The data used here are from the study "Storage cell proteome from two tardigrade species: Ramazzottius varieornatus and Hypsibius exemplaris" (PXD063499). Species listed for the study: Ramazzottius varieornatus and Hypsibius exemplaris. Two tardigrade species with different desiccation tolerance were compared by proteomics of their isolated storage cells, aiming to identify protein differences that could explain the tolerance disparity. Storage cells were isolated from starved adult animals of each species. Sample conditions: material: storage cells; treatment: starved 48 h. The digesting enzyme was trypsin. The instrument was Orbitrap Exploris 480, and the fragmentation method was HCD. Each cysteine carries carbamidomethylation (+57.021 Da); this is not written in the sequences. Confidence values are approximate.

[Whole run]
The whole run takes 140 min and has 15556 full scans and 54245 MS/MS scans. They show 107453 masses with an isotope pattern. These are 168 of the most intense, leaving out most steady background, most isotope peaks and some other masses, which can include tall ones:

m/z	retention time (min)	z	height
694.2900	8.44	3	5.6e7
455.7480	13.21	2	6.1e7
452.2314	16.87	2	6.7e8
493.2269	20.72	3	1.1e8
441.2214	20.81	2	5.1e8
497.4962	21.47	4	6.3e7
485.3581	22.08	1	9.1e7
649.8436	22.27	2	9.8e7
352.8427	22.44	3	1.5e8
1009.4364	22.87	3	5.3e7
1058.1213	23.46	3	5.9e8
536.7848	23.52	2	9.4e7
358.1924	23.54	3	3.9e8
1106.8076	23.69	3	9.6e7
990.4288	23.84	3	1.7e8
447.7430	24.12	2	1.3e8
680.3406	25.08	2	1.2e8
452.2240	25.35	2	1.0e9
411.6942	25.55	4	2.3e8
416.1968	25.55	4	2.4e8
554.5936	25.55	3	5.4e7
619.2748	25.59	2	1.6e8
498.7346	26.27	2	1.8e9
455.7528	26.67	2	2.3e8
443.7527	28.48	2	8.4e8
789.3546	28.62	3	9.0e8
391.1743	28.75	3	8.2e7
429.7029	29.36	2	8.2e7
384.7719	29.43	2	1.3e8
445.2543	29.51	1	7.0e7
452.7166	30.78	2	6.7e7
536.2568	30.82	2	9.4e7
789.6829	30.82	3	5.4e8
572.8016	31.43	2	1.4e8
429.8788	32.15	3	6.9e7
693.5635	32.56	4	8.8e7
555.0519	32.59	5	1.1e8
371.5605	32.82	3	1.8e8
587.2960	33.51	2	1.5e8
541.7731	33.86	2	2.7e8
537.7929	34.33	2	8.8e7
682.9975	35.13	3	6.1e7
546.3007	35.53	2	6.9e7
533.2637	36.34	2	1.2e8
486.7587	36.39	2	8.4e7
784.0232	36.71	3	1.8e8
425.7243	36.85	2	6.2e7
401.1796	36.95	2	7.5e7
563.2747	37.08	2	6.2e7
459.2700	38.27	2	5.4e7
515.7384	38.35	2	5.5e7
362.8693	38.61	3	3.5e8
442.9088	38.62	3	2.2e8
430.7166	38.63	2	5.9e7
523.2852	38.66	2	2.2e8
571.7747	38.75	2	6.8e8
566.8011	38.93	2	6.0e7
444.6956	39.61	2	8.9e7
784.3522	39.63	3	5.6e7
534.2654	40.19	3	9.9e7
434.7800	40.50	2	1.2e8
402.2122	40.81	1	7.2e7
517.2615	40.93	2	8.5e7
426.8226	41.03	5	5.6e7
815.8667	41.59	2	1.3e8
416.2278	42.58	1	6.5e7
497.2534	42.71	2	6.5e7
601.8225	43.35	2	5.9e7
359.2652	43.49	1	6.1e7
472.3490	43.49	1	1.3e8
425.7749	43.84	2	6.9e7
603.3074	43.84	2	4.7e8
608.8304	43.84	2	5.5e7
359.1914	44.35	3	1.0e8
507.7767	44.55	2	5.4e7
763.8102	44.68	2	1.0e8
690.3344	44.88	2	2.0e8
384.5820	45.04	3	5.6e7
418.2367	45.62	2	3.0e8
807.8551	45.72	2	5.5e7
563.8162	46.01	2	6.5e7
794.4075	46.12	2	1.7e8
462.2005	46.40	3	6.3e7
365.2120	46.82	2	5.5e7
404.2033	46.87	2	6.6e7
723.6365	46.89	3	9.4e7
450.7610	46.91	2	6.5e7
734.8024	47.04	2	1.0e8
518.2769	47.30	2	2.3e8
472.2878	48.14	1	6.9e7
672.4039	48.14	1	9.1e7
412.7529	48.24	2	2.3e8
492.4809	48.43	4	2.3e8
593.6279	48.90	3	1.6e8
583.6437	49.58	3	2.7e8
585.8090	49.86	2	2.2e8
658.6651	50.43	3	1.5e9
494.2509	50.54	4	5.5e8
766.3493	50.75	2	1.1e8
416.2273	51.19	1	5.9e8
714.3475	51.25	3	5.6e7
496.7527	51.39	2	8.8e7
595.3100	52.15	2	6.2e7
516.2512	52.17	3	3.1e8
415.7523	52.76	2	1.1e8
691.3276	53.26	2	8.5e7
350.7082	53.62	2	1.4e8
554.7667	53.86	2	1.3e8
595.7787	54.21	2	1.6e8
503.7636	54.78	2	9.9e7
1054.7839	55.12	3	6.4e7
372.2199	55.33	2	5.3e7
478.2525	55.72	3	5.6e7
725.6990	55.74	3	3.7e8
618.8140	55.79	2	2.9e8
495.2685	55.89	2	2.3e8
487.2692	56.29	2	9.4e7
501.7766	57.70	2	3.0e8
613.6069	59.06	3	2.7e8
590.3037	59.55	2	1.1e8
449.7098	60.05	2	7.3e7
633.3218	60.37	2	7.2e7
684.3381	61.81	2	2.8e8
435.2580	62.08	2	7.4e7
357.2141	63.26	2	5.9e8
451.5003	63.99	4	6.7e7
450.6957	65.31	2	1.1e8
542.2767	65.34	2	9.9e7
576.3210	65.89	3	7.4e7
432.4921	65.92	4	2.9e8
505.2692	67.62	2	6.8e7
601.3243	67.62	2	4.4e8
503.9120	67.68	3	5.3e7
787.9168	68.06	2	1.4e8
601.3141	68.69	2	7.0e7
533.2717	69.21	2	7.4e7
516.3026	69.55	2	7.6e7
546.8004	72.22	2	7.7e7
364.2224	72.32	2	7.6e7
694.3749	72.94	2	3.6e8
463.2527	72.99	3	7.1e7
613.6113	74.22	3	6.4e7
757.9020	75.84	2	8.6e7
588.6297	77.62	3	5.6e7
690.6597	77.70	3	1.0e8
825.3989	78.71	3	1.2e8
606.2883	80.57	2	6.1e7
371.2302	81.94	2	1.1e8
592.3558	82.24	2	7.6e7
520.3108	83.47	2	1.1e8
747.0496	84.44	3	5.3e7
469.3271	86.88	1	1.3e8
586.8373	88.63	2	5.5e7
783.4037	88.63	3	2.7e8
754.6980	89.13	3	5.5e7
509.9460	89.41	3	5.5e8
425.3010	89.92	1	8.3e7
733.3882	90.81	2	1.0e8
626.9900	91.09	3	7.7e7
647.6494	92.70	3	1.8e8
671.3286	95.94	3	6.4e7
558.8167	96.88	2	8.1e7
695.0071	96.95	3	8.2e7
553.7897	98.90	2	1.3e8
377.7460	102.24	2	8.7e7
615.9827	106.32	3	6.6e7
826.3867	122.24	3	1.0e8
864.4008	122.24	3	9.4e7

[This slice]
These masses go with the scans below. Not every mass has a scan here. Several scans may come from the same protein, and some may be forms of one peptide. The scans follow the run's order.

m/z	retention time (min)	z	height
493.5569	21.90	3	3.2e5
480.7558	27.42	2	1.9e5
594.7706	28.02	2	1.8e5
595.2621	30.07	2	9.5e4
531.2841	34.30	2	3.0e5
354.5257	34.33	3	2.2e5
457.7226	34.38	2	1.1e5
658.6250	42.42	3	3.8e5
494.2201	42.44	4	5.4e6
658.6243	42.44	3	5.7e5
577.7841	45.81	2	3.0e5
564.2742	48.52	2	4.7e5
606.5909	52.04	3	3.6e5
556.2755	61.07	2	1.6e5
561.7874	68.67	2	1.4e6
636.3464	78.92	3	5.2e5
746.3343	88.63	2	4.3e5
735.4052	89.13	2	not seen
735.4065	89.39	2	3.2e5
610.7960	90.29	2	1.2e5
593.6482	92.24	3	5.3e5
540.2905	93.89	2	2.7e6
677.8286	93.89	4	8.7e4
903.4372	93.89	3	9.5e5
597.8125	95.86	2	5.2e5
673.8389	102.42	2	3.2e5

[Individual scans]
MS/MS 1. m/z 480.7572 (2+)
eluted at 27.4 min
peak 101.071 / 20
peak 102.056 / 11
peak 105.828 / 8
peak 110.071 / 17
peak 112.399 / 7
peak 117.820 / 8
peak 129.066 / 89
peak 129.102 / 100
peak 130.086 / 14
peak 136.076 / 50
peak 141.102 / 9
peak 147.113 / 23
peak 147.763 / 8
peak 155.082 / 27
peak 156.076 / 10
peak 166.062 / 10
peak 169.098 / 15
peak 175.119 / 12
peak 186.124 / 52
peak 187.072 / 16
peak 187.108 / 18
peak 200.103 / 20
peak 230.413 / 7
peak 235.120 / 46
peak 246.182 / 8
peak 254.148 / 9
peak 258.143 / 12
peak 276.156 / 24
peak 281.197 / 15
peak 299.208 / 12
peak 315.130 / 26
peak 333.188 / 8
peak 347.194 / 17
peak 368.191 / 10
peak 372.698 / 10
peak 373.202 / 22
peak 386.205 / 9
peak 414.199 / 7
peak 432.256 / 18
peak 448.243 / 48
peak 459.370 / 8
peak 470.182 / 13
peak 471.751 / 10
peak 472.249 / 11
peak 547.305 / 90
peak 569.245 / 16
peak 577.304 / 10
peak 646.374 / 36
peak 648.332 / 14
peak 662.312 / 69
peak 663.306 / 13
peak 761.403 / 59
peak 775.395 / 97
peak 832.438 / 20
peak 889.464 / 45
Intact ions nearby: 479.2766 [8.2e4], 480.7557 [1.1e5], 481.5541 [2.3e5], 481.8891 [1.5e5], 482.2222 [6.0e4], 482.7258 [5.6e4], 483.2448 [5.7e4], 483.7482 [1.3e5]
Matches:
1. AGADVVTAEK 90%
Ion assignments:
m/z 147.113: y1
m/z 276.156: y2
m/z 347.194: y3
m/z 448.243: y4
m/z 547.305: y5
m/z 646.374: y6
m/z 761.403: y7
m/z 832.438: y8
m/z 889.464: y9
m/z 129.066: b2
m/z 200.103: b3
m/z 315.130: b4
m/z 414.199: b5
m/z 129.102: y1-H2O
m/z 130.086: y1-NH3
m/z 258.143: y2-H2O
m/z 372.698: y7-NH3++
m/z 101.071: a2
m/z 386.205: a5
m/z 471.751: p-H2O++
m/z 187.072: internal AD
m/z 102.056: imm. E
m/z 472.249: p-H2O++ M+1

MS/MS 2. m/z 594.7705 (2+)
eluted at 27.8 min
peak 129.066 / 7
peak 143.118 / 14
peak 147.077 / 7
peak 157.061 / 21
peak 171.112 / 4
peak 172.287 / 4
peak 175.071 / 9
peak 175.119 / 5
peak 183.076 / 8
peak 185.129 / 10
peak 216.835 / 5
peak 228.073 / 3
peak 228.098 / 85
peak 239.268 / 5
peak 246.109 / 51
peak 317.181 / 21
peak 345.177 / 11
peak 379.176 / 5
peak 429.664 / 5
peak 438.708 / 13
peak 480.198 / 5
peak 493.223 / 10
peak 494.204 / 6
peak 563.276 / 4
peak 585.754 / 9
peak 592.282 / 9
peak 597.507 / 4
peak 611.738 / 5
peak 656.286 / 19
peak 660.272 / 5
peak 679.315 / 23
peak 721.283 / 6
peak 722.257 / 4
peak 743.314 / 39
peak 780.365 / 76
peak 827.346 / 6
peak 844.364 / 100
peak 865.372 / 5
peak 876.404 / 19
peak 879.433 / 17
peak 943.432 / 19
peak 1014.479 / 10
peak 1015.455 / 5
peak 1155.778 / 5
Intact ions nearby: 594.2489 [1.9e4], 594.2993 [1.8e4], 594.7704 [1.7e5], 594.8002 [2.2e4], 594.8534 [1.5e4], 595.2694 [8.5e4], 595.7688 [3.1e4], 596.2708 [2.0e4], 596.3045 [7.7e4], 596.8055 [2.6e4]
Matches:
1. SSAVTSYNGM[Oxidation]R 99%
Ion assignments:
m/z 175.119: y1
m/z 379.176: y3
m/z 493.223: y4
m/z 656.286: y5
m/z 743.314: y6
m/z 844.364: y7
m/z 943.432: y8
m/z 175.071: b2
m/z 246.109: b3
m/z 345.177: b4
m/z 592.282: y5-CH4SO
m/z 679.315: y6-CH4SO
m/z 780.365: y7-CH4SO
m/z 879.433: y8-CH4SO
m/z 157.061: b2-H2O
m/z 228.098: b3-H2O
m/z 147.077: a2
m/z 317.181: a4
m/z 143.118: internal AV-CO
m/z 171.112: internal AV

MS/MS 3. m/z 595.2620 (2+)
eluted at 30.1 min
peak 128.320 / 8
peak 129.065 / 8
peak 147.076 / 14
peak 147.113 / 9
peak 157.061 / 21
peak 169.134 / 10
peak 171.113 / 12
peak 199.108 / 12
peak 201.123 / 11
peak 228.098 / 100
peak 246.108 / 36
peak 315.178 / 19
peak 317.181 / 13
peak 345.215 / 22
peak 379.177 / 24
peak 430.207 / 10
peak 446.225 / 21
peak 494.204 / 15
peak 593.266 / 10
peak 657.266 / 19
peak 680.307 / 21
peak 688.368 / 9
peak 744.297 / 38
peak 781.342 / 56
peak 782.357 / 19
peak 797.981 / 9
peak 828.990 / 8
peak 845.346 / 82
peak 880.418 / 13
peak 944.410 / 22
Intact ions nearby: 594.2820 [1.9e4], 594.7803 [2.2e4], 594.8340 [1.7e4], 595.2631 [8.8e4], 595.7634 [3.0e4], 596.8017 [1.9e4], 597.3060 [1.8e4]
Against scan 2, the neutral mass is about 0.98 Da heavier. Recurring here: scan 2's b3 and y3. Moved by the same mass: scan 2's y4 to 494.204, y5 to 657.266, y6 to 744.297, y7 to 845.346, y8 to 944.410.
Matches:
1. SSAVTSYN[Deamidated]GM[Oxidation]R 99%
Ion assignments:
m/z 379.177: y3
m/z 494.204: y4
m/z 657.266: y5
m/z 744.297: y6
m/z 845.346: y7
m/z 944.410: y8
m/z 246.108: b3
m/z 446.225: b5
m/z 315.178: y3-CH4SO
m/z 430.207: y4-CH4SO
m/z 593.266: y5-CH4SO
m/z 781.342: y7-CH4SO
m/z 880.418: y8-CH4SO
m/z 157.061: b2-H2O
m/z 228.098: b3-H2O
m/z 147.076: a2
m/z 171.113: internal AV
m/z 201.123: internal VT

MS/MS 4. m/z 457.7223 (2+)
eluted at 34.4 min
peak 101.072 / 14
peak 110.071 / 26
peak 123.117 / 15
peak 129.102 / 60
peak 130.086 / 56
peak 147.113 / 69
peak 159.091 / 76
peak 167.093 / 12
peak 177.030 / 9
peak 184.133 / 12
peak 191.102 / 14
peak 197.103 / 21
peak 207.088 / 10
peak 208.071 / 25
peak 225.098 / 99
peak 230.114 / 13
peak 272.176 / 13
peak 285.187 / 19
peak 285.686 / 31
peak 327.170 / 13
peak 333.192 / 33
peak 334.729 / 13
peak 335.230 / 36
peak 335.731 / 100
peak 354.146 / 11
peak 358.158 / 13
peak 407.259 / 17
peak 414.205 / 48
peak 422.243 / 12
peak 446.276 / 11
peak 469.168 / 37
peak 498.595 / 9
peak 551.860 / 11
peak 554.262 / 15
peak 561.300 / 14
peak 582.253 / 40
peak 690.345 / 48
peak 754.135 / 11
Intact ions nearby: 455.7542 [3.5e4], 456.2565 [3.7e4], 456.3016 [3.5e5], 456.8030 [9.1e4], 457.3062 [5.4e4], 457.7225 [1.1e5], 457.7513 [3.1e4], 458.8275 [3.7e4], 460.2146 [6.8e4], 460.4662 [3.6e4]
Matches:
1. SHEDLWK 99%
Ion assignments:
m/z 147.113: y1
m/z 333.192: y2
m/z 446.276: y3
m/z 561.300: y4
m/z 690.345: y5
m/z 414.205: y6++
m/z 225.098: b2
m/z 469.168: b4
m/z 582.253: b5
m/z 129.102: y1-H2O
m/z 130.086: y1-NH3
m/z 207.088: b2-H2O
m/z 197.103: a2
m/z 358.158: internal EDL
m/z 110.071: imm. H
m/z 159.091: imm. W

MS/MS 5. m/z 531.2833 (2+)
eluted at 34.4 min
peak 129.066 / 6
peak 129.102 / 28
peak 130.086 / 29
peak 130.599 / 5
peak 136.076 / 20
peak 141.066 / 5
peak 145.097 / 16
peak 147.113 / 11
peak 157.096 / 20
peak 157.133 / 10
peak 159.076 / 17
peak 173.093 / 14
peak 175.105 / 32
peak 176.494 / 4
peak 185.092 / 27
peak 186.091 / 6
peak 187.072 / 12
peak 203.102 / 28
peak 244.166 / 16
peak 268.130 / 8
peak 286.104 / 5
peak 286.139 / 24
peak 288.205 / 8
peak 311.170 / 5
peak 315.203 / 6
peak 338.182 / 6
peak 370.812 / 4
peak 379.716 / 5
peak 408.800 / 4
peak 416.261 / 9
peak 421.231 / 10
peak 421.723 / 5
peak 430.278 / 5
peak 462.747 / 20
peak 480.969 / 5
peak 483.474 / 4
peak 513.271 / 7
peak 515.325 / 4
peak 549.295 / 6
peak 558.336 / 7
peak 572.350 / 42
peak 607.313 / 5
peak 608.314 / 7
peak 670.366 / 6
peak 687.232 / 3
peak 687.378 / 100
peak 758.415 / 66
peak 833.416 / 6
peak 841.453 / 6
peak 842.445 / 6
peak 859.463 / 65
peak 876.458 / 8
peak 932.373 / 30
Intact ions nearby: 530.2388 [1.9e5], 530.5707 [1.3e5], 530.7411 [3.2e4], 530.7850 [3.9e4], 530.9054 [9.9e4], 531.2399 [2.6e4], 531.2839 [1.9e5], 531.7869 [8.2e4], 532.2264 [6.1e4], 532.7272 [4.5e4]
Matches:
1. TTTAN[Deamidated]GVQIR 99%
Ion assignments:
m/z 288.205: y2
m/z 416.261: y3
m/z 515.325: y4
m/z 572.350: y5
m/z 687.378: y6
m/z 758.415: y7
m/z 379.716: y7++
m/z 859.463: y8
m/z 203.102: b2
m/z 841.453: y8-H2O
m/z 842.445: y8-NH3
m/z 421.231: y8-H2O++
m/z 421.723: y8-NH3++
m/z 185.092: b2-H2O
m/z 286.139: b3-H2O
m/z 175.105: a2
m/z 129.102: internal GV-CO
m/z 145.097: internal TA-CO
m/z 157.096: internal GV
m/z 159.076: internal AN[Deamidated]-CO
m/z 173.093: internal TA
m/z 187.072: internal AN[Deamidated]

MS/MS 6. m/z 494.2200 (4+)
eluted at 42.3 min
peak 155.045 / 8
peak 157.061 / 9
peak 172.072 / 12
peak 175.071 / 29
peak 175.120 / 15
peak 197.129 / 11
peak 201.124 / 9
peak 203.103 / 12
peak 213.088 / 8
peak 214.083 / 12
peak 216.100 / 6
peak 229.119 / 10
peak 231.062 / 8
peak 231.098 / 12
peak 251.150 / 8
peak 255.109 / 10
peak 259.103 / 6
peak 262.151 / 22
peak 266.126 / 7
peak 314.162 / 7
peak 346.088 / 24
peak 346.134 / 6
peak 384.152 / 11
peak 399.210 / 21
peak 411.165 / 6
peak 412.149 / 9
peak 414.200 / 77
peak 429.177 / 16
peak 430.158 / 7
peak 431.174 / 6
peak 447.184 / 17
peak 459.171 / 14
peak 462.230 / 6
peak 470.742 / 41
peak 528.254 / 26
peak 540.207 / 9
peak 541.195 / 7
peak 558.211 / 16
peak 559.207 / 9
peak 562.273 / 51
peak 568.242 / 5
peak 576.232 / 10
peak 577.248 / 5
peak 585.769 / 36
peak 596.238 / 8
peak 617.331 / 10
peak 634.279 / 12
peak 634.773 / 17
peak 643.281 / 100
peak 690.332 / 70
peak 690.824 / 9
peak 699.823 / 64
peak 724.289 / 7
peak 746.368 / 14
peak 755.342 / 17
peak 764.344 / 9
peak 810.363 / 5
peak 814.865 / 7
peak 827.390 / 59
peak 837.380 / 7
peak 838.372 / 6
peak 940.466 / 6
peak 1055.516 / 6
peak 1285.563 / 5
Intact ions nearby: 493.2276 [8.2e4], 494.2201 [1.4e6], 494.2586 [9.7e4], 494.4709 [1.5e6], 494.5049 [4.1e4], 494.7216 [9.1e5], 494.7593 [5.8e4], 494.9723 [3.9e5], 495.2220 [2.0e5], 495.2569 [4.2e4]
Matches:
1. SSGNTELDDDIHQYHSR 99%
Ion assignments:
m/z 175.120: y1
m/z 262.151: y2
m/z 399.210: y3
m/z 562.273: y4
m/z 690.332: y5
m/z 827.390: y6
m/z 414.200: y6++
m/z 940.466: y7
m/z 470.742: y7++
m/z 314.162: y7+++
m/z 528.254: y8++
m/z 585.769: y9++
m/z 1285.563: y10
m/z 643.281: y10++
m/z 699.823: y11++
m/z 764.344: y12++
m/z 814.865: y13++
m/z 175.071: b2
m/z 346.134: b4
m/z 447.184: b5
m/z 576.232: b6
m/z 810.363: y6-NH3
m/z 462.230: y7-NH3++
m/z 577.248: y9-NH3++
m/z 634.279: y10-H2O++
m/z 634.773: y10-NH3++
m/z 690.824: y11-H2O++
m/z 755.342: y12-H2O++
m/z 157.061: b2-H2O
m/z 214.083: b3-H2O
m/z 429.177: b5-H2O
m/z 430.158: b5-NH3
m/z 558.211: b6-H2O
m/z 172.072: internal GN
m/z 201.124: internal LD-CO
m/z 203.103: internal TE-CO
m/z 213.088: internal TE-H2O
m/z 216.100: internal NT
m/z 229.119: internal LD
m/z 231.062: internal DD
m/z 231.098: internal TE
m/z 251.150: internal IH
m/z 259.103: internal SGN
m/z 266.126: internal HQ
m/z 346.088: internal DDD
m/z 459.171: internal LDDD

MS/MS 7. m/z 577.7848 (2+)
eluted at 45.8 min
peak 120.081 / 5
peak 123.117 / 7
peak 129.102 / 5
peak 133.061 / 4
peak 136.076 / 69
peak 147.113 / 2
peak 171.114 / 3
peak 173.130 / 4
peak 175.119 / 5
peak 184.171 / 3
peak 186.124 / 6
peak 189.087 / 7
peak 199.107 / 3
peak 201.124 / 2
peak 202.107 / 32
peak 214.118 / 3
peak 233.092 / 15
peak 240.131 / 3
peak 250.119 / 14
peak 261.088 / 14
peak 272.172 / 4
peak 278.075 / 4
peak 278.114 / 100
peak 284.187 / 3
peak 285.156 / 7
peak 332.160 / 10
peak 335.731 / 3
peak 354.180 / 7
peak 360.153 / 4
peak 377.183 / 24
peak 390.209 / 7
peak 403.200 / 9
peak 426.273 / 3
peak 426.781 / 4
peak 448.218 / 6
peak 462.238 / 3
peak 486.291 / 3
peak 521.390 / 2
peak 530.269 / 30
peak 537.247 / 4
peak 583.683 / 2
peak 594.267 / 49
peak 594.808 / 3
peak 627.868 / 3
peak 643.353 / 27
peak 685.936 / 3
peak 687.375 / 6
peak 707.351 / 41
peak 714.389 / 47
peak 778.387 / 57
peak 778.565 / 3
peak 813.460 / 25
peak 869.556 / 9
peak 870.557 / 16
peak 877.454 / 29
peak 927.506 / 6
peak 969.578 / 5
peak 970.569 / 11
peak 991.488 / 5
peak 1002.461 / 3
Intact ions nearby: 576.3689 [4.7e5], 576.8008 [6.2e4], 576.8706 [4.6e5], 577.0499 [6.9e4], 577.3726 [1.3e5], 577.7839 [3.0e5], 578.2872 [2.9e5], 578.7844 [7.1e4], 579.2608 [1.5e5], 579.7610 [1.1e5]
Matches:
1. YNVALGM[Oxidation]GASR 99%
Ion assignments:
m/z 175.119: y1
m/z 390.209: y4
m/z 537.247: y5
m/z 594.267: y6
m/z 707.351: y7
m/z 354.180: y7++
m/z 778.387: y8
m/z 877.454: y9
m/z 991.488: y10
m/z 278.114: b2
m/z 377.183: b3
m/z 448.218: b4
m/z 530.269: y6-CH4SO
m/z 643.353: y7-CH4SO
m/z 714.389: y8-CH4SO
m/z 813.460: y9-CH4SO
m/z 927.506: y10-CH4SO
m/z 261.088: b2-NH3
m/z 360.153: b3-NH3
m/z 250.119: a2
m/z 171.114: internal VA
m/z 186.124: internal NV-CO
m/z 214.118: internal NV
m/z 285.156: internal NVA
m/z 136.076: imm. Y

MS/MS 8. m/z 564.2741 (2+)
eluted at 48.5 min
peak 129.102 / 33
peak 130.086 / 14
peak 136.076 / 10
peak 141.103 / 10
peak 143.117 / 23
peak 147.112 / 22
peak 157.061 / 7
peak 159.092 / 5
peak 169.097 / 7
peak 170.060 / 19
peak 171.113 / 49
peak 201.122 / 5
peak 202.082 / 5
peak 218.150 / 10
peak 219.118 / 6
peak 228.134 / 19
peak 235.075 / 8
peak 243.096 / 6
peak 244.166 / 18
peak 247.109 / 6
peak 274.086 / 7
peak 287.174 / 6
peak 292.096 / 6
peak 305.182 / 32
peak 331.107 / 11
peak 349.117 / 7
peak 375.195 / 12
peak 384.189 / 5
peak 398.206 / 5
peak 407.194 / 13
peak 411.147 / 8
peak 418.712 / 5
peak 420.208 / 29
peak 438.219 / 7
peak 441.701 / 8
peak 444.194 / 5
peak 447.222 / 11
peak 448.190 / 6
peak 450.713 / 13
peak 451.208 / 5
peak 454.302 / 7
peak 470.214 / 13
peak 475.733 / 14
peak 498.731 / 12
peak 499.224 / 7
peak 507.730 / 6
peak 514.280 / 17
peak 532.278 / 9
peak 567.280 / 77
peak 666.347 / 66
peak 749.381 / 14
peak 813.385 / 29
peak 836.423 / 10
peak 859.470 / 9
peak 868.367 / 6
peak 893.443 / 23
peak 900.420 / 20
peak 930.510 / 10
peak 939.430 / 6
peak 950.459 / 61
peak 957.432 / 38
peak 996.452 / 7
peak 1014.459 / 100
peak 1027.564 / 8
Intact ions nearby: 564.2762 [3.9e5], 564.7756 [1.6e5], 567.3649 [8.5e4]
Matches:
1. LGGSM[Oxidation]VFDSAK 99%
Ion assignments:
m/z 147.112: y1
m/z 218.150: y2
m/z 305.182: y3
m/z 420.208: y4
m/z 567.280: y5
m/z 666.347: y6
m/z 813.385: y7
m/z 407.194: y7++
m/z 900.420: y8
m/z 450.713: y8++
m/z 957.432: y9
m/z 1014.459: y10
m/z 507.730: y10++
m/z 171.113: b2
m/z 228.134: b3
m/z 129.102: y1-H2O
m/z 130.086: y1-NH3
m/z 201.122: y2-NH3
m/z 287.174: y3-H2O
m/z 749.381: y7-CH4SO
m/z 375.195: y7-CH4SO++
m/z 418.712: y8-CH4SO++
m/z 441.701: y8-H2O++
m/z 893.443: y9-CH4SO
m/z 939.430: y9-H2O
m/z 470.214: y9-H2O++
m/z 950.459: y10-CH4SO
m/z 996.452: y10-H2O
m/z 475.733: y10-CH4SO++
m/z 498.731: y10-H2O++
m/z 499.224: y10-NH3++
m/z 398.206: b5-CH4SO
m/z 444.194: b5-H2O
m/z 143.117: a2
m/z 532.278: p-CH4SO++
m/z 202.082: internal GGS
m/z 219.118: internal M[Oxidation]V-CO
m/z 235.075: internal SM[Oxidation]
m/z 247.109: internal M[Oxidation]V
m/z 274.086: internal GSM[Oxidation]-H2O
m/z 292.096: internal GSM[Oxidation]
m/z 349.117: internal GGSM[Oxidation]

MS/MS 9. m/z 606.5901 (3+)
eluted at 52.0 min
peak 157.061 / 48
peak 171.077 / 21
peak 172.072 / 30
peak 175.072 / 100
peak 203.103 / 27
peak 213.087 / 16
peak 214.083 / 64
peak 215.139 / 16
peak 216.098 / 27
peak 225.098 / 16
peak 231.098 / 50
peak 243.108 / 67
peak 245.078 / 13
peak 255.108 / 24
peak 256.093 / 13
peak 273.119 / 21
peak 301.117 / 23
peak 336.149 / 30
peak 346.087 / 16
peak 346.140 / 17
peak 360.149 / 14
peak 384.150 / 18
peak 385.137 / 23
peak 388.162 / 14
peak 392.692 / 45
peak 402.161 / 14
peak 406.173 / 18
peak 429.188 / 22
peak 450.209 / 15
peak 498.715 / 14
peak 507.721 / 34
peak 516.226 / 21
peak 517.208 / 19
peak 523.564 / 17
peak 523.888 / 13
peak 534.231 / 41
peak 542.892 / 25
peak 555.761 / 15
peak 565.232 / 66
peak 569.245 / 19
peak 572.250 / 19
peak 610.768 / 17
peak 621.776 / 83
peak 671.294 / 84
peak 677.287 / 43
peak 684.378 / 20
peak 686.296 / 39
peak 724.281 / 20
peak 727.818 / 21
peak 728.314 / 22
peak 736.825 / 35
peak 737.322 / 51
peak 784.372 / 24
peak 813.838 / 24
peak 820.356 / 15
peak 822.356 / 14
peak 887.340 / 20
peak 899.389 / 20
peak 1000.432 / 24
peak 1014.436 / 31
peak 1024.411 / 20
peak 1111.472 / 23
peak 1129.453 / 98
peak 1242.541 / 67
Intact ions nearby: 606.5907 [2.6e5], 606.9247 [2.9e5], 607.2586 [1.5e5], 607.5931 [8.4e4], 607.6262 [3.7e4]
Relative to scan 6, this peptide measures about 156.10 Da lighter. Shared peaks include scan 6's b2 and b4. Moved by the same mass, divided by the ion's charge: scan 6's y3 to 243.108 (y2 here), y4 to 406.173 (y3 here), y5 to 534.231 (y4 here), y6 to 671.294 (y5 here), y6++ to 336.149 (y5++ here).
Matches:
1. SSGNTELDDDIHQYHS 99%
Ion assignments:
m/z 243.108: y2
m/z 406.173: y3
m/z 534.231: y4
m/z 671.294: y5
m/z 336.149: y5++
m/z 784.372: y6
m/z 392.692: y6++
m/z 899.389: y7
m/z 450.209: y7++
m/z 1014.436: y8
m/z 507.721: y8++
m/z 1129.453: y9
m/z 565.232: y9++
m/z 1242.541: y10
m/z 621.776: y10++
m/z 686.296: y11++
m/z 736.825: y12++
m/z 822.356: y14++
m/z 175.072: b2
m/z 346.140: b4
m/z 225.098: y2-H2O
m/z 388.162: y3-H2O
m/z 516.226: y4-H2O
m/z 517.208: y4-NH3
m/z 498.715: y8-H2O++
m/z 677.287: y11-H2O++
m/z 727.818: y12-H2O++
m/z 728.314: y12-NH3++
m/z 813.838: y14-NH3++
m/z 157.061: b2-H2O
m/z 214.083: b3-H2O
m/z 172.072: internal GN
m/z 203.103: internal TE-CO
m/z 213.087: internal TE-H2O
m/z 216.098: internal NT
m/z 231.098: internal TE
m/z 255.108: internal GNT-H2O
m/z 273.119: internal GNT
m/z 346.087: internal DDD
m/z 402.161: internal GNTE
m/z 429.188: internal HQY
m/z 737.322: y12++ M+1

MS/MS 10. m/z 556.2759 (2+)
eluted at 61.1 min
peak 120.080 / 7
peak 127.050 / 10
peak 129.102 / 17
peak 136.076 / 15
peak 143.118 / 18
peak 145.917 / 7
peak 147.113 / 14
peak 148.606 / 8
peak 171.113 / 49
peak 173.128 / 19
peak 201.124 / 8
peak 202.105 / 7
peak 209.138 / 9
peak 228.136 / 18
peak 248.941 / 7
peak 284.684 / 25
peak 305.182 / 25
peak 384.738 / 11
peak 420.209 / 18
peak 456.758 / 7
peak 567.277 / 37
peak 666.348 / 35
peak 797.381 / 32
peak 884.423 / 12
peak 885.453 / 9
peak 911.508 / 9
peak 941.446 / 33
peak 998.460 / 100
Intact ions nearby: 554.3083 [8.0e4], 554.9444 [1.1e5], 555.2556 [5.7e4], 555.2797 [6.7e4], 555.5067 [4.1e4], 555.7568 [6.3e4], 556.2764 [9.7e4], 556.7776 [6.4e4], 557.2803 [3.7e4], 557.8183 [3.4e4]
Relative to scan 8, the neutral mass is about 16.00 Da lighter. Recurring here: that scan's b2, b3, y1, y3, y4, y5 and y6. Moved by the same mass: that scan's y7 to 797.381, y8 to 884.423, y9 to 941.446, y10 to 998.460.
Matches:
1. LGGSMVFDSAK 99%
Ion assignments:
m/z 147.113: y1
m/z 305.182: y3
m/z 420.209: y4
m/z 567.277: y5
m/z 666.348: y6
m/z 797.381: y7
m/z 884.423: y8
m/z 941.446: y9
m/z 998.460: y10
m/z 171.113: b2
m/z 228.136: b3
m/z 129.102: y1-H2O
m/z 201.124: y2-NH3
m/z 143.118: a2
m/z 120.080: imm. F

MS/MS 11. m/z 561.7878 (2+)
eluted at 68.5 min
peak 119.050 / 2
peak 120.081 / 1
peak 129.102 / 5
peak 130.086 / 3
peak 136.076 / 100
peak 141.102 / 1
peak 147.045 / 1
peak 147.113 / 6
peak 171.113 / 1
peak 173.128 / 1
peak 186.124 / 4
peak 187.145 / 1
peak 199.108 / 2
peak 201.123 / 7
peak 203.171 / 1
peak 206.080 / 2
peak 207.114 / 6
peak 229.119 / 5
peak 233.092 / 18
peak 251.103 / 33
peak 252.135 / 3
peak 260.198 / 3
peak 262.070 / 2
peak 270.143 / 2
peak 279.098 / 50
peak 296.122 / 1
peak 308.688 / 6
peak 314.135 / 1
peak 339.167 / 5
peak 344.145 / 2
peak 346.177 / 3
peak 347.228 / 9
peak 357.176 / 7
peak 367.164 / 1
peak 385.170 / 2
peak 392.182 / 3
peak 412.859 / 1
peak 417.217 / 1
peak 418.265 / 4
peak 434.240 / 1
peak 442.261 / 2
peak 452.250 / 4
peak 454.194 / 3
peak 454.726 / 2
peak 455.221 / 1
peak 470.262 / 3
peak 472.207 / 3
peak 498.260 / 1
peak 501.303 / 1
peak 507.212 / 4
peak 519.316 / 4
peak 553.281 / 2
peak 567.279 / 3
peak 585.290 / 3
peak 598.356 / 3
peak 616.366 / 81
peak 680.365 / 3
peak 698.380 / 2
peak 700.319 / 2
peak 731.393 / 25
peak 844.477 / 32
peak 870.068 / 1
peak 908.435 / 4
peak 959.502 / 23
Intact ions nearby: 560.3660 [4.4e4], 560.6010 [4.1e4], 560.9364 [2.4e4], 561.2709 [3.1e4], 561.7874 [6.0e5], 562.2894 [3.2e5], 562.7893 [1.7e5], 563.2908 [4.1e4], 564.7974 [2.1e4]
Matches:
1. YDLDPTASIK 99%
Ion assignments:
m/z 147.113: y1
m/z 260.198: y2
m/z 347.228: y3
m/z 418.265: y4
m/z 519.316: y5
m/z 616.366: y6
m/z 308.688: y6++
m/z 731.393: y7
m/z 844.477: y8
m/z 959.502: y9
m/z 279.098: b2
m/z 392.182: b3
m/z 507.212: b4
m/z 129.102: y1-H2O
m/z 130.086: y1-NH3
m/z 501.303: y5-H2O
m/z 598.356: y6-H2O
m/z 251.103: a2
m/z 553.281: p-NH3++
m/z 171.113: internal PT-CO
m/z 173.128: internal SI-CO
m/z 199.108: internal PT
m/z 201.123: internal SI
m/z 229.119: internal DL
m/z 252.135: internal PTA-H2O
m/z 270.143: internal PTA
m/z 296.122: internal DPT-H2O
m/z 314.135: internal DPT
m/z 344.145: internal DLD
m/z 357.176: internal PTAS
m/z 385.170: internal DPTA
m/z 470.262: internal PTASI
m/z 136.076: imm. Y

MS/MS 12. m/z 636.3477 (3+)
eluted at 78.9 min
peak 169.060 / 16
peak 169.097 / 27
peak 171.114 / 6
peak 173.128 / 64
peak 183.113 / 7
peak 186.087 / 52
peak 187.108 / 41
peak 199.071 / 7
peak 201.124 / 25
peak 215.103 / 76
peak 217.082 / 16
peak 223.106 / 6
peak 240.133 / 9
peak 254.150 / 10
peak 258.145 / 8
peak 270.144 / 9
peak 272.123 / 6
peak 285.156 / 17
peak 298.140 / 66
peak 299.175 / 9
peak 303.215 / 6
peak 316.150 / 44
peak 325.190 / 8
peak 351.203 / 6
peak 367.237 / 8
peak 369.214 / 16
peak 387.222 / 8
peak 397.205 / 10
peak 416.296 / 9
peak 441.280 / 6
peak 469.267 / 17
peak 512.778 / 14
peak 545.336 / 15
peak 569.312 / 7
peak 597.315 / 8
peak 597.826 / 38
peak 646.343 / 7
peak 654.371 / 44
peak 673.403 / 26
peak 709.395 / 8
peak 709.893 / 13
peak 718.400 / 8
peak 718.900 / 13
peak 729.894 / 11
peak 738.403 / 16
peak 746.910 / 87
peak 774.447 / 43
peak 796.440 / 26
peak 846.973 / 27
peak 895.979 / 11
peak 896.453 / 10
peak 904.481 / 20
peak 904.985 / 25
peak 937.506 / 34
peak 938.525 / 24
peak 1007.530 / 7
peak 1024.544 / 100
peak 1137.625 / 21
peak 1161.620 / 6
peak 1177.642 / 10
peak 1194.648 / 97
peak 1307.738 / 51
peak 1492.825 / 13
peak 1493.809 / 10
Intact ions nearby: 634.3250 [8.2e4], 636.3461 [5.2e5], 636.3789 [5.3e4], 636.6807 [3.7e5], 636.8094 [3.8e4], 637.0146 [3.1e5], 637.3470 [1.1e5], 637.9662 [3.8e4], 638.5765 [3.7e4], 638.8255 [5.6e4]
Matches:
1. VDTVGQLGLSYTQELRK 99%
Ion assignments:
m/z 303.215: y2
m/z 416.296: y3
m/z 545.336: y4
m/z 673.403: y5
m/z 774.447: y6
m/z 937.506: y7
m/z 469.267: y7++
m/z 1024.544: y8
m/z 512.778: y8++
m/z 1137.625: y9
m/z 569.312: y9++
m/z 1194.648: y10
m/z 597.826: y10++
m/z 1307.738: y11
m/z 654.371: y11++
m/z 718.400: y12++
m/z 1492.825: y13
m/z 746.910: y13++
m/z 796.440: y14++
m/z 846.973: y15++
m/z 904.481: y16++
m/z 215.103: b2
m/z 316.150: b3
m/z 1007.530: y8-NH3
m/z 1177.642: y10-NH3
m/z 709.395: y12-H2O++
m/z 709.893: y12-NH3++
m/z 738.403: y13-NH3++
m/z 895.979: y16-NH3++
m/z 298.140: b3-H2O
m/z 397.205: b4-H2O
m/z 187.108: a2
m/z 171.114: internal LG
m/z 173.128: internal TV-CO
m/z 183.113: internal TV-H2O
m/z 186.087: internal GQ
m/z 199.071: internal DT-H2O
m/z 201.124: internal TV
m/z 217.082: internal DT
m/z 240.133: internal TVG-H2O
m/z 258.145: internal TVG
m/z 285.156: internal VGQ
m/z 718.900: y12++ M+1
m/z 904.985: y16++ M+1

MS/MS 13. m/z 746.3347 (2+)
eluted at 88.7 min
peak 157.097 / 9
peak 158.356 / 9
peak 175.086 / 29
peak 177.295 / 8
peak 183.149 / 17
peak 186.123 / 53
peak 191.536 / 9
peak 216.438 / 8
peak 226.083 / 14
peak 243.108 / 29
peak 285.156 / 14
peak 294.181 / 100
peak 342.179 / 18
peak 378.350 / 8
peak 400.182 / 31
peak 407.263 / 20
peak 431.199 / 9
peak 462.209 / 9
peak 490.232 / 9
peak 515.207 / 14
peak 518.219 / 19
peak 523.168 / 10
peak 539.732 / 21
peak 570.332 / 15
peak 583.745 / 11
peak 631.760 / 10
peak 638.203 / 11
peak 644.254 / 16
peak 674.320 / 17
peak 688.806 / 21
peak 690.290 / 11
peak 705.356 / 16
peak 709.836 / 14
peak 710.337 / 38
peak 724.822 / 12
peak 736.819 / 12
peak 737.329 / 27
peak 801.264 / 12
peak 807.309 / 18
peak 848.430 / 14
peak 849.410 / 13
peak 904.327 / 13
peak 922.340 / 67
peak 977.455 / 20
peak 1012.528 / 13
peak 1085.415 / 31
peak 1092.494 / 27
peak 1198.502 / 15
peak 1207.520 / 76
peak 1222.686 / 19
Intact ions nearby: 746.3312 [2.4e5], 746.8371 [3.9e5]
Matches:
1. [Acetyl]-GGKDDEYDYLFK 99%
Ion assignments:
m/z 294.181: y2
m/z 407.263: y3
m/z 570.332: y4
m/z 848.430: y6
m/z 977.455: y7
m/z 1092.494: y8
m/z 1207.520: y9
m/z 285.156: b3
m/z 400.182: b4
m/z 515.207: b5
m/z 644.254: b6
m/z 807.309: b7
m/z 922.340: b8
m/z 1085.415: b9
m/z 1198.502: b10
m/z 904.327: b8-H2O
m/z 737.329: p-H2O++
m/z 186.123: internal GK
m/z 523.168: internal DDEY

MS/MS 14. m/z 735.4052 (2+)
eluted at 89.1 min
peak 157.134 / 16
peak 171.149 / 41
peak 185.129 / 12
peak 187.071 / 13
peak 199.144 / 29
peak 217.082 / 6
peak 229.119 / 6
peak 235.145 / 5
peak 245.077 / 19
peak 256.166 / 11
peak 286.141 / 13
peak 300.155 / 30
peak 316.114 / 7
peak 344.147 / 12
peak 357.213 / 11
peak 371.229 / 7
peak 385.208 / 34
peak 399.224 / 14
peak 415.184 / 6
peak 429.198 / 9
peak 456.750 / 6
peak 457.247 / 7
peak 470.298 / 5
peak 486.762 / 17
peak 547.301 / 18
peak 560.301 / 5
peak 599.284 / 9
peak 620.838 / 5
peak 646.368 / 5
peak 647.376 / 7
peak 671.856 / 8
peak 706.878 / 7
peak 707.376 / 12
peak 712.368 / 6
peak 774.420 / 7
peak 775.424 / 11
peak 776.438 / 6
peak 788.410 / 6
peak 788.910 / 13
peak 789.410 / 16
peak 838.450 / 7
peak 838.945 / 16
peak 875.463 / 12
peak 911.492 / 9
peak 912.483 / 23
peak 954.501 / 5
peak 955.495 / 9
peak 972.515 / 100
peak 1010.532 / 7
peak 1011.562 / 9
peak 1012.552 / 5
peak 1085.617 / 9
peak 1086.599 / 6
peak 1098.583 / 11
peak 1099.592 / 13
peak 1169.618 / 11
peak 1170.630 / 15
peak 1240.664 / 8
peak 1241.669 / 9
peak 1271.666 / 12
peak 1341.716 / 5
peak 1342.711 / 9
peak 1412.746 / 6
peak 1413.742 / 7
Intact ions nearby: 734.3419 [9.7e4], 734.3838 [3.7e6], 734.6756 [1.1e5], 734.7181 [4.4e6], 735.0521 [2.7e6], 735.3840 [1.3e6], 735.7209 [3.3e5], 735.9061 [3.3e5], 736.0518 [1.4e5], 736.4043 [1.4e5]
Matches:
1. VVGEIPPAFADLNK 99%
Ion assignments:
m/z 560.301: y5
m/z 707.376: y6
m/z 875.463: y8
m/z 972.515: y9
m/z 486.762: y9++
m/z 1271.666: y12
m/z 199.144: b2
m/z 256.166: b3
m/z 385.208: b4
m/z 357.213: y3-NH3
m/z 954.501: y9-H2O
m/z 955.495: y9-NH3
m/z 171.149: a2
m/z 286.141: internal VGE
m/z 300.155: internal GEI
m/z 399.224: internal VGEI
m/z 599.284: internal PPAFAD

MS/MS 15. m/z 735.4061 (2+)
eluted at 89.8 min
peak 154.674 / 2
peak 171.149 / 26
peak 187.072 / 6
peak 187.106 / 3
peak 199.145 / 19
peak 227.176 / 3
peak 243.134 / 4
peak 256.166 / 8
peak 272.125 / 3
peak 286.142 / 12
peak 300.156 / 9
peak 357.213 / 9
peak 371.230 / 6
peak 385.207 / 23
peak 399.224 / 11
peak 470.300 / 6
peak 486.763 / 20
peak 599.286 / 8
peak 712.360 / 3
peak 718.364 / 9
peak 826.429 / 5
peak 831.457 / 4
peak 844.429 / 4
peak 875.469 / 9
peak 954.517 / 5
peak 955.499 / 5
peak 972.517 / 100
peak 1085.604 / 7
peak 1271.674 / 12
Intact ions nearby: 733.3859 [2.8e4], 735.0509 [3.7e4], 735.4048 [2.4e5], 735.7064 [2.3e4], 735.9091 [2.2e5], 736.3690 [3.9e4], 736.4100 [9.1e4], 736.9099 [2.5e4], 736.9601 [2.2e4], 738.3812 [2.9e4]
The same precursor as scan 14. Shared peaks include that scan's b2, b3, b4, y8, y9, y9++ and y12.
Matches:
1. VVGEIPPAFADLNK 90%
Ion assignments:
m/z 875.469: y8
m/z 972.517: y9
m/z 486.763: y9++
m/z 1085.604: y10
m/z 1271.674: y12
m/z 199.145: b2
m/z 256.166: b3
m/z 385.207: b4
m/z 357.213: y3-NH3
m/z 954.517: y9-H2O
m/z 955.499: y9-NH3
m/z 171.149: a2
m/z 187.072: internal GE
m/z 243.134: internal EI
m/z 286.142: internal VGE
m/z 300.156: internal GEI
m/z 399.224: internal VGEI
m/z 599.286: internal PPAFAD

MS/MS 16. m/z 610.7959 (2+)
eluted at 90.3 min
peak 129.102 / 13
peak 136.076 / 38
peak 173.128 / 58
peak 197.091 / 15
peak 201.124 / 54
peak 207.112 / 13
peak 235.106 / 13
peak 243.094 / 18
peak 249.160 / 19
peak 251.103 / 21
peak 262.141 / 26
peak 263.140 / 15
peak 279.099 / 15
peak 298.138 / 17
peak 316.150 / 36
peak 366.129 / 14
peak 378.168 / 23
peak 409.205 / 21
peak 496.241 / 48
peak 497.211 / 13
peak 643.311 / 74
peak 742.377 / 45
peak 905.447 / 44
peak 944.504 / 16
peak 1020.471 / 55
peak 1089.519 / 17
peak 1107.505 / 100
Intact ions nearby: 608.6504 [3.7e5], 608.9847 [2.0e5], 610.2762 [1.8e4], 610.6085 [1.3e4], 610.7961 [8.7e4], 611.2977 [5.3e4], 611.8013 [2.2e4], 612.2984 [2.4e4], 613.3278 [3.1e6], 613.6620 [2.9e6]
Matches:
1. LSDYVFSFDK 99%
Ion assignments:
m/z 262.141: y2
m/z 409.205: y3
m/z 496.241: y4
m/z 643.311: y5
m/z 742.377: y6
m/z 905.447: y7
m/z 1020.471: y8
m/z 1107.505: y9
m/z 201.124: b2
m/z 316.150: b3
m/z 129.102: y1-H2O
m/z 298.138: b3-H2O
m/z 173.128: a2
m/z 207.112: internal FS-CO
m/z 235.106: internal FS
m/z 251.103: internal DY-CO
m/z 263.140: internal YV
m/z 279.099: internal DY
m/z 366.129: internal SDY
m/z 378.168: internal DYV
m/z 136.076: imm. Y

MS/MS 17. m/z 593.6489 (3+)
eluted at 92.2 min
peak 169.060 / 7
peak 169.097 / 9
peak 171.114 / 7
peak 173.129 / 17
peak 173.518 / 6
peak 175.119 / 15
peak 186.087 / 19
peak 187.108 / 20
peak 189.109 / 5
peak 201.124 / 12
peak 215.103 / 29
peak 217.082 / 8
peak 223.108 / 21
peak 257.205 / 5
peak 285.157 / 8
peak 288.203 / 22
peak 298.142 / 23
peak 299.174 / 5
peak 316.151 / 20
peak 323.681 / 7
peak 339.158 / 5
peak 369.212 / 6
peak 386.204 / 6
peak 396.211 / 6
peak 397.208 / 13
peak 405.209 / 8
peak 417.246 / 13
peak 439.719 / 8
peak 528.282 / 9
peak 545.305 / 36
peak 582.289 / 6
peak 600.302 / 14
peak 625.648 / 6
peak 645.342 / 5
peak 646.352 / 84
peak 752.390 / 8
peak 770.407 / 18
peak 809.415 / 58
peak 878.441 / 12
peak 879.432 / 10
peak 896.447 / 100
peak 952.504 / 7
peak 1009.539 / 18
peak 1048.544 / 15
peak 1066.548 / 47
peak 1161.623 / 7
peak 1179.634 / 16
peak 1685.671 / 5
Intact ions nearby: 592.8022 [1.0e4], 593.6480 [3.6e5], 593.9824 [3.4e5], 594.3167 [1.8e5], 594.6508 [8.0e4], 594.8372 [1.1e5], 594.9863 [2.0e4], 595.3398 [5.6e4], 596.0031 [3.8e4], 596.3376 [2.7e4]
Against scan 12, the neutral mass is about 128.10 Da lighter. The peaks in common include that scan's b2 and b3. Moved by the same mass: scan 12's y2 to 175.119 (y1 here), y3 to 288.203 (y2 here), y4 to 417.246 (y3 here), y5 to 545.305 (y4 here), y6 to 646.352 (y5 here).
Matches:
1. VDTVGQLGLSYTQELR 99%
Ion assignments:
m/z 175.119: y1
m/z 288.203: y2
m/z 417.246: y3
m/z 545.305: y4
m/z 646.352: y5
m/z 323.681: y5++
m/z 809.415: y6
m/z 405.209: y6++
m/z 896.447: y7
m/z 1009.539: y8
m/z 1066.548: y9
m/z 1179.634: y10
m/z 215.103: b2
m/z 316.151: b3
m/z 600.302: b6
m/z 770.407: b8
m/z 528.282: y4-NH3
m/z 396.211: y6-H2O++
m/z 878.441: y7-H2O
m/z 879.432: y7-NH3
m/z 439.719: y7-H2O++
m/z 1048.544: y9-H2O
m/z 1161.623: y10-H2O
m/z 645.342: y11-H2O++
m/z 298.142: b3-H2O
m/z 397.208: b4-H2O
m/z 582.289: b6-H2O
m/z 752.390: b8-H2O
m/z 952.504: b10-H2O
m/z 187.108: a2
m/z 171.114: internal LG
m/z 173.129: internal TV-CO
m/z 186.087: internal GQ
m/z 201.124: internal TV
m/z 217.082: internal DT
m/z 285.157: internal VGQ
m/z 386.204: internal TVGQ

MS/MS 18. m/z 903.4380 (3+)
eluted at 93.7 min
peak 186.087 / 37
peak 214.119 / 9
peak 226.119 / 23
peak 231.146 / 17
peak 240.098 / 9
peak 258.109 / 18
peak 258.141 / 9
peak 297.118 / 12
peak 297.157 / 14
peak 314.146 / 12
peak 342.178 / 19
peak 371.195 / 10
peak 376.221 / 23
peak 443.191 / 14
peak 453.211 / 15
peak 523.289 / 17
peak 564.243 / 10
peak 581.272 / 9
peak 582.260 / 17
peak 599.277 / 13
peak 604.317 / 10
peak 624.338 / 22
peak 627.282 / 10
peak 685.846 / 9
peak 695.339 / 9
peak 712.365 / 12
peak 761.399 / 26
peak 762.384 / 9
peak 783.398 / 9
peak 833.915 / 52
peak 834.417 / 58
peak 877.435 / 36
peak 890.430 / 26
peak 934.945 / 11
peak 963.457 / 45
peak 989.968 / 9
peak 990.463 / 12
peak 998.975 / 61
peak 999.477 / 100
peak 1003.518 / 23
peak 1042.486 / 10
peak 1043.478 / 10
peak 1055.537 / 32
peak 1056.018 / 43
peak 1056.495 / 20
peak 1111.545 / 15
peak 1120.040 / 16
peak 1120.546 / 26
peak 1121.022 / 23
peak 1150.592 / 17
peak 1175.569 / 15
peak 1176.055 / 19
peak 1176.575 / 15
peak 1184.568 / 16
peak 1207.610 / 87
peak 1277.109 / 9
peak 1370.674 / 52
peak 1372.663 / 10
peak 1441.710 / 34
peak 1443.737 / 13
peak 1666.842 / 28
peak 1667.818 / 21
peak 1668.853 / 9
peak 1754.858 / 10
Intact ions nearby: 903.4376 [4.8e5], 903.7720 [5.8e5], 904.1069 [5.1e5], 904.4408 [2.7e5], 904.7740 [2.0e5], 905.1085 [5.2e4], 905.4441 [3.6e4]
Matches:
1. GVGQQEIAGDSPQAYGFLEHTFTQK 99%
Ion assignments:
m/z 376.221: y3
m/z 523.289: y4
m/z 624.338: y5
m/z 761.399: y6
m/z 890.430: y7
m/z 1003.518: y8
m/z 1150.592: y9
m/z 1207.610: y10
m/z 604.317: y10++
m/z 1370.674: y11
m/z 685.846: y11++
m/z 1441.710: y12
m/z 1666.842: y14
m/z 833.915: y14++
m/z 877.435: y15++
m/z 934.945: y16++
m/z 963.457: y17++
m/z 998.975: y18++
m/z 1120.040: y20++
m/z 214.119: b3
m/z 342.178: b4
m/z 599.277: b6
m/z 712.365: b7
m/z 783.398: b8
m/z 1042.486: b11
m/z 258.141: y2-NH3
m/z 989.968: y18-H2O++
m/z 990.463: y18-NH3++
m/z 1175.569: y21-NH3++
m/z 453.211: b5-NH3
m/z 581.272: b6-H2O
m/z 582.260: b6-NH3
m/z 695.339: b7-NH3
m/z 186.087: internal GQ
m/z 226.119: internal PQ
m/z 240.098: internal QE-H2O
m/z 258.109: internal QE
m/z 297.157: internal PQA
m/z 314.146: internal GQQ
m/z 371.195: internal QEI
m/z 443.191: internal GQQE
m/z 834.417: y14++ M+1
m/z 999.477: y18++ M+1
m/z 1120.546: y20++ M+1

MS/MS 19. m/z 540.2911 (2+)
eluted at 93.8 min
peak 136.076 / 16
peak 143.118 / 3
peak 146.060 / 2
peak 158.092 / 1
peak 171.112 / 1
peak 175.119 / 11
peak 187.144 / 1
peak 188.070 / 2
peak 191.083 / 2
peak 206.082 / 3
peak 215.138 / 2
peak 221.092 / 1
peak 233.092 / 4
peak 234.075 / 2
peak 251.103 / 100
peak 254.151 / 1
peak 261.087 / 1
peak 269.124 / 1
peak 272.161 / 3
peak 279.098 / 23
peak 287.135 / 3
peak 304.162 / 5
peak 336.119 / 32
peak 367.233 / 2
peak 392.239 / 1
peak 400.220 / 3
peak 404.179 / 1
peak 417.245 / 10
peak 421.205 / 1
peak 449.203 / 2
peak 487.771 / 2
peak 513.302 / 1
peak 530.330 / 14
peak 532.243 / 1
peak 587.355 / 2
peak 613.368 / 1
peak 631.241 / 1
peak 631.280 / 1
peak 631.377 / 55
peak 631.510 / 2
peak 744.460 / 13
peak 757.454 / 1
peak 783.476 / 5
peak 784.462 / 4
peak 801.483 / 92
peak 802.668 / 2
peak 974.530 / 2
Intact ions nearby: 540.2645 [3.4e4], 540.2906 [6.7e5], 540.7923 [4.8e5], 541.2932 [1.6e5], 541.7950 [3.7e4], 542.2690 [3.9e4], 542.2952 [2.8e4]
Matches:
1. DYGLTLLER 99%
Ion assignments:
m/z 175.119: y1
m/z 304.162: y2
m/z 417.245: y3
m/z 530.330: y4
m/z 631.377: y5
m/z 744.460: y6
m/z 801.483: y7
m/z 279.098: b2
m/z 336.119: b3
m/z 449.203: b4
m/z 158.092: y1-NH3
m/z 287.135: y2-NH3
m/z 400.220: y3-NH3
m/z 513.302: y4-NH3
m/z 613.368: y5-H2O
m/z 783.476: y7-H2O
m/z 784.462: y7-NH3
m/z 392.239: y7-H2O++
m/z 261.087: b2-H2O
m/z 532.243: b5-H2O
m/z 251.103: a2
m/z 421.205: a4
m/z 143.118: internal GL-CO
m/z 171.112: internal GL
m/z 187.144: internal LT-CO
m/z 215.138: internal LT
m/z 221.092: internal YG
m/z 254.151: internal GLT-H2O
m/z 272.161: internal GLT
m/z 136.076: imm. Y

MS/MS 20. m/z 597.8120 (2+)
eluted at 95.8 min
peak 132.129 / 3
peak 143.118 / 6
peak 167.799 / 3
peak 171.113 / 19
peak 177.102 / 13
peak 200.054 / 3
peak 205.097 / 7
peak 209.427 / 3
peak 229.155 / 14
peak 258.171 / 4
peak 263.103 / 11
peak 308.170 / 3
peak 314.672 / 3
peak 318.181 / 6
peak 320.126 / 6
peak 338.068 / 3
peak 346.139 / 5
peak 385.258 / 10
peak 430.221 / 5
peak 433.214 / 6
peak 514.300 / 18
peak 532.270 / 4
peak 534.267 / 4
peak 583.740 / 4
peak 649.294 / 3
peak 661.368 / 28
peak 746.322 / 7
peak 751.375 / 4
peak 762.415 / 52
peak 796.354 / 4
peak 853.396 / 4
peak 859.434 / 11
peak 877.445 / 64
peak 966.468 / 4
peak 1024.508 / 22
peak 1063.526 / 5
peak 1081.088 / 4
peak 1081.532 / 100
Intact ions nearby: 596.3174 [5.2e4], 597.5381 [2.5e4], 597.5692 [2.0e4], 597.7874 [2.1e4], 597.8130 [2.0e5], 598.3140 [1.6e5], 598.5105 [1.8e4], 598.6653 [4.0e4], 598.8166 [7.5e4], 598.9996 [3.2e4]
Matches:
1. IGFDTFERPL 99%
Ion assignments:
m/z 229.155: y2
m/z 385.258: y3
m/z 514.300: y4
m/z 661.368: y5
m/z 762.415: y6
m/z 877.445: y7
m/z 1024.508: y8
m/z 1081.532: y9
m/z 171.113: b2
m/z 318.181: b3
m/z 433.214: b4
m/z 966.468: b8
m/z 1063.526: b9
m/z 532.270: b9++
m/z 859.434: y7-H2O
m/z 430.221: y7-H2O++
m/z 143.118: a2
m/z 177.102: internal GF-CO
m/z 205.097: internal GF
m/z 263.103: internal FD
m/z 320.126: internal GFD
m/z 534.267: internal TFER

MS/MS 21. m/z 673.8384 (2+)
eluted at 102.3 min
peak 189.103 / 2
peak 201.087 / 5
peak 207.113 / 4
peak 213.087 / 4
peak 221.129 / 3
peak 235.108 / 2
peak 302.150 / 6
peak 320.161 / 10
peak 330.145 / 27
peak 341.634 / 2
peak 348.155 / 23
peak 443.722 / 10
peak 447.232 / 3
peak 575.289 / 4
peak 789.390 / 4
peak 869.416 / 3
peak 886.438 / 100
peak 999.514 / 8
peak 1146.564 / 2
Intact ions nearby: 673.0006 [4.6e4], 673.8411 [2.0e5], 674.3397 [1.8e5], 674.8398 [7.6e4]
Matches:
1. [Acetyl]-ASFLPDVQSANR 99%
Ion assignments:
m/z 447.232: y4
m/z 575.289: y5
m/z 789.390: y7
m/z 886.438: y8
m/z 443.722: y8++
m/z 999.514: y9
m/z 201.087: b2
m/z 348.155: b3
m/z 869.416: y8-NH3
m/z 330.145: b3-H2O
m/z 320.161: a3
m/z 207.113: internal SF-CO
m/z 213.087: internal PD
m/z 235.108: internal SF

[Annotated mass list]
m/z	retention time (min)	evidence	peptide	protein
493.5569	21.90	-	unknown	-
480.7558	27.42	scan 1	AGADVVTAEK	arginine--tRNA ligase (A0A1D1W6V5)
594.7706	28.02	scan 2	SSAVTSYNGM[Oxidation]R	Uncharacterized protein (A0A1D1VPJ9)
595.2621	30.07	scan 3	SSAVTSYN[Deamidated]GM[Oxidation]R	Uncharacterized protein (A0A1D1VPJ9)
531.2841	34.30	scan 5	TTTAN[Deamidated]GVQIR	Uncharacterized protein (A0A1D1VPJ9)
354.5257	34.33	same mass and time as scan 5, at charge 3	TTTAN[Deamidated]GVQIR	Uncharacterized protein (A0A1D1VPJ9)
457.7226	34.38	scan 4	SHEDLWK	Uncharacterized protein (A0A1D1VV72)
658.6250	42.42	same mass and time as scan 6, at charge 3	SSGNTELDDDIHQYHSR	Uncharacterized protein (A0A1D1VV72)
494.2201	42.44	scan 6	SSGNTELDDDIHQYHSR	Uncharacterized protein (A0A1D1VV72)
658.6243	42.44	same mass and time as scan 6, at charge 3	SSGNTELDDDIHQYHSR	Uncharacterized protein (A0A1D1VV72)
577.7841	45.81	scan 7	YNVALGM[Oxidation]GASR	Uncharacterized protein (A0A1D1VPJ9)
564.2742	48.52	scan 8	LGGSM[Oxidation]VFDSAK	Uncharacterized protein (A0A1D1VPJ9)
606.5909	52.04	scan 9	SSGNTELDDDIHQYHS	Uncharacterized protein (A0A1D1VV72)
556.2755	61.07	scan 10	LGGSMVFDSAK	Uncharacterized protein (A0A1D1VPJ9)
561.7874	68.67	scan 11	YDLDPTASIK	Uncharacterized protein (A0A1D1VPJ9)
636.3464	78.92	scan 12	VDTVGQLGLSYTQELRK	Uncharacterized protein (A0A1D1VPJ9)
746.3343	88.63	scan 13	[Acetyl]-GGKDDEYDYLFK	Uncharacterized protein (A0A1D1UZ43)
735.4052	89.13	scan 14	VVGEIPPAFADLNK	Uncharacterized protein (A0A1D1VPJ9)
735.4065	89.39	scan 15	VVGEIPPAFADLNK	Uncharacterized protein (A0A1D1VPJ9)
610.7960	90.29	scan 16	LSDYVFSFDK	arginine--tRNA ligase (A0A1D1W6V5)
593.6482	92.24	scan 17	VDTVGQLGLSYTQELR	Uncharacterized protein (A0A1D1VPJ9)
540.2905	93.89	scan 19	DYGLTLLER	Uncharacterized protein (A0A1D1VPJ9)
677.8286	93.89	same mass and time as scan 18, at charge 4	GVGQQEIAGDSPQAYGFLEHTFTQK	Uncharacterized protein (A0A1D1VPJ9)
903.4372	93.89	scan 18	GVGQQEIAGDSPQAYGFLEHTFTQK	Uncharacterized protein (A0A1D1VPJ9)
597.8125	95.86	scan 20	IGFDTFERPL	Uncharacterized protein (A0A1D1VV72)
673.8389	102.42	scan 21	[Acetyl]-ASFLPDVQSANR	Uncharacterized protein (A0A1D1VPJ9)

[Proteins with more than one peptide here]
- Scans 1 and 16: 2 peptides of arginine--tRNA ligase (RvY_17712-1, A0A1D1W6V5). These scans cover residues 168-177 and 563-572 of its 711 residues.
- Scans 2, 3, 5, 7, 8, 10, 11, 12, 14, 15, 17, 18, 19 and 21: 11 peptides of Uncharacterized protein (RvY_13921-1, A0A1D1VPJ9). These scans cover residues 2-27, 48-91, 157-178, 184-194, 242-251 and 254-270 of its 300 residues.
- Scans 4, 6, 9 and 20: 4 peptides of Uncharacterized protein (RvY_15056, A0A1D1VV72). These scans cover residues 82-98, 230-236 and 240-249 of its 259 residues.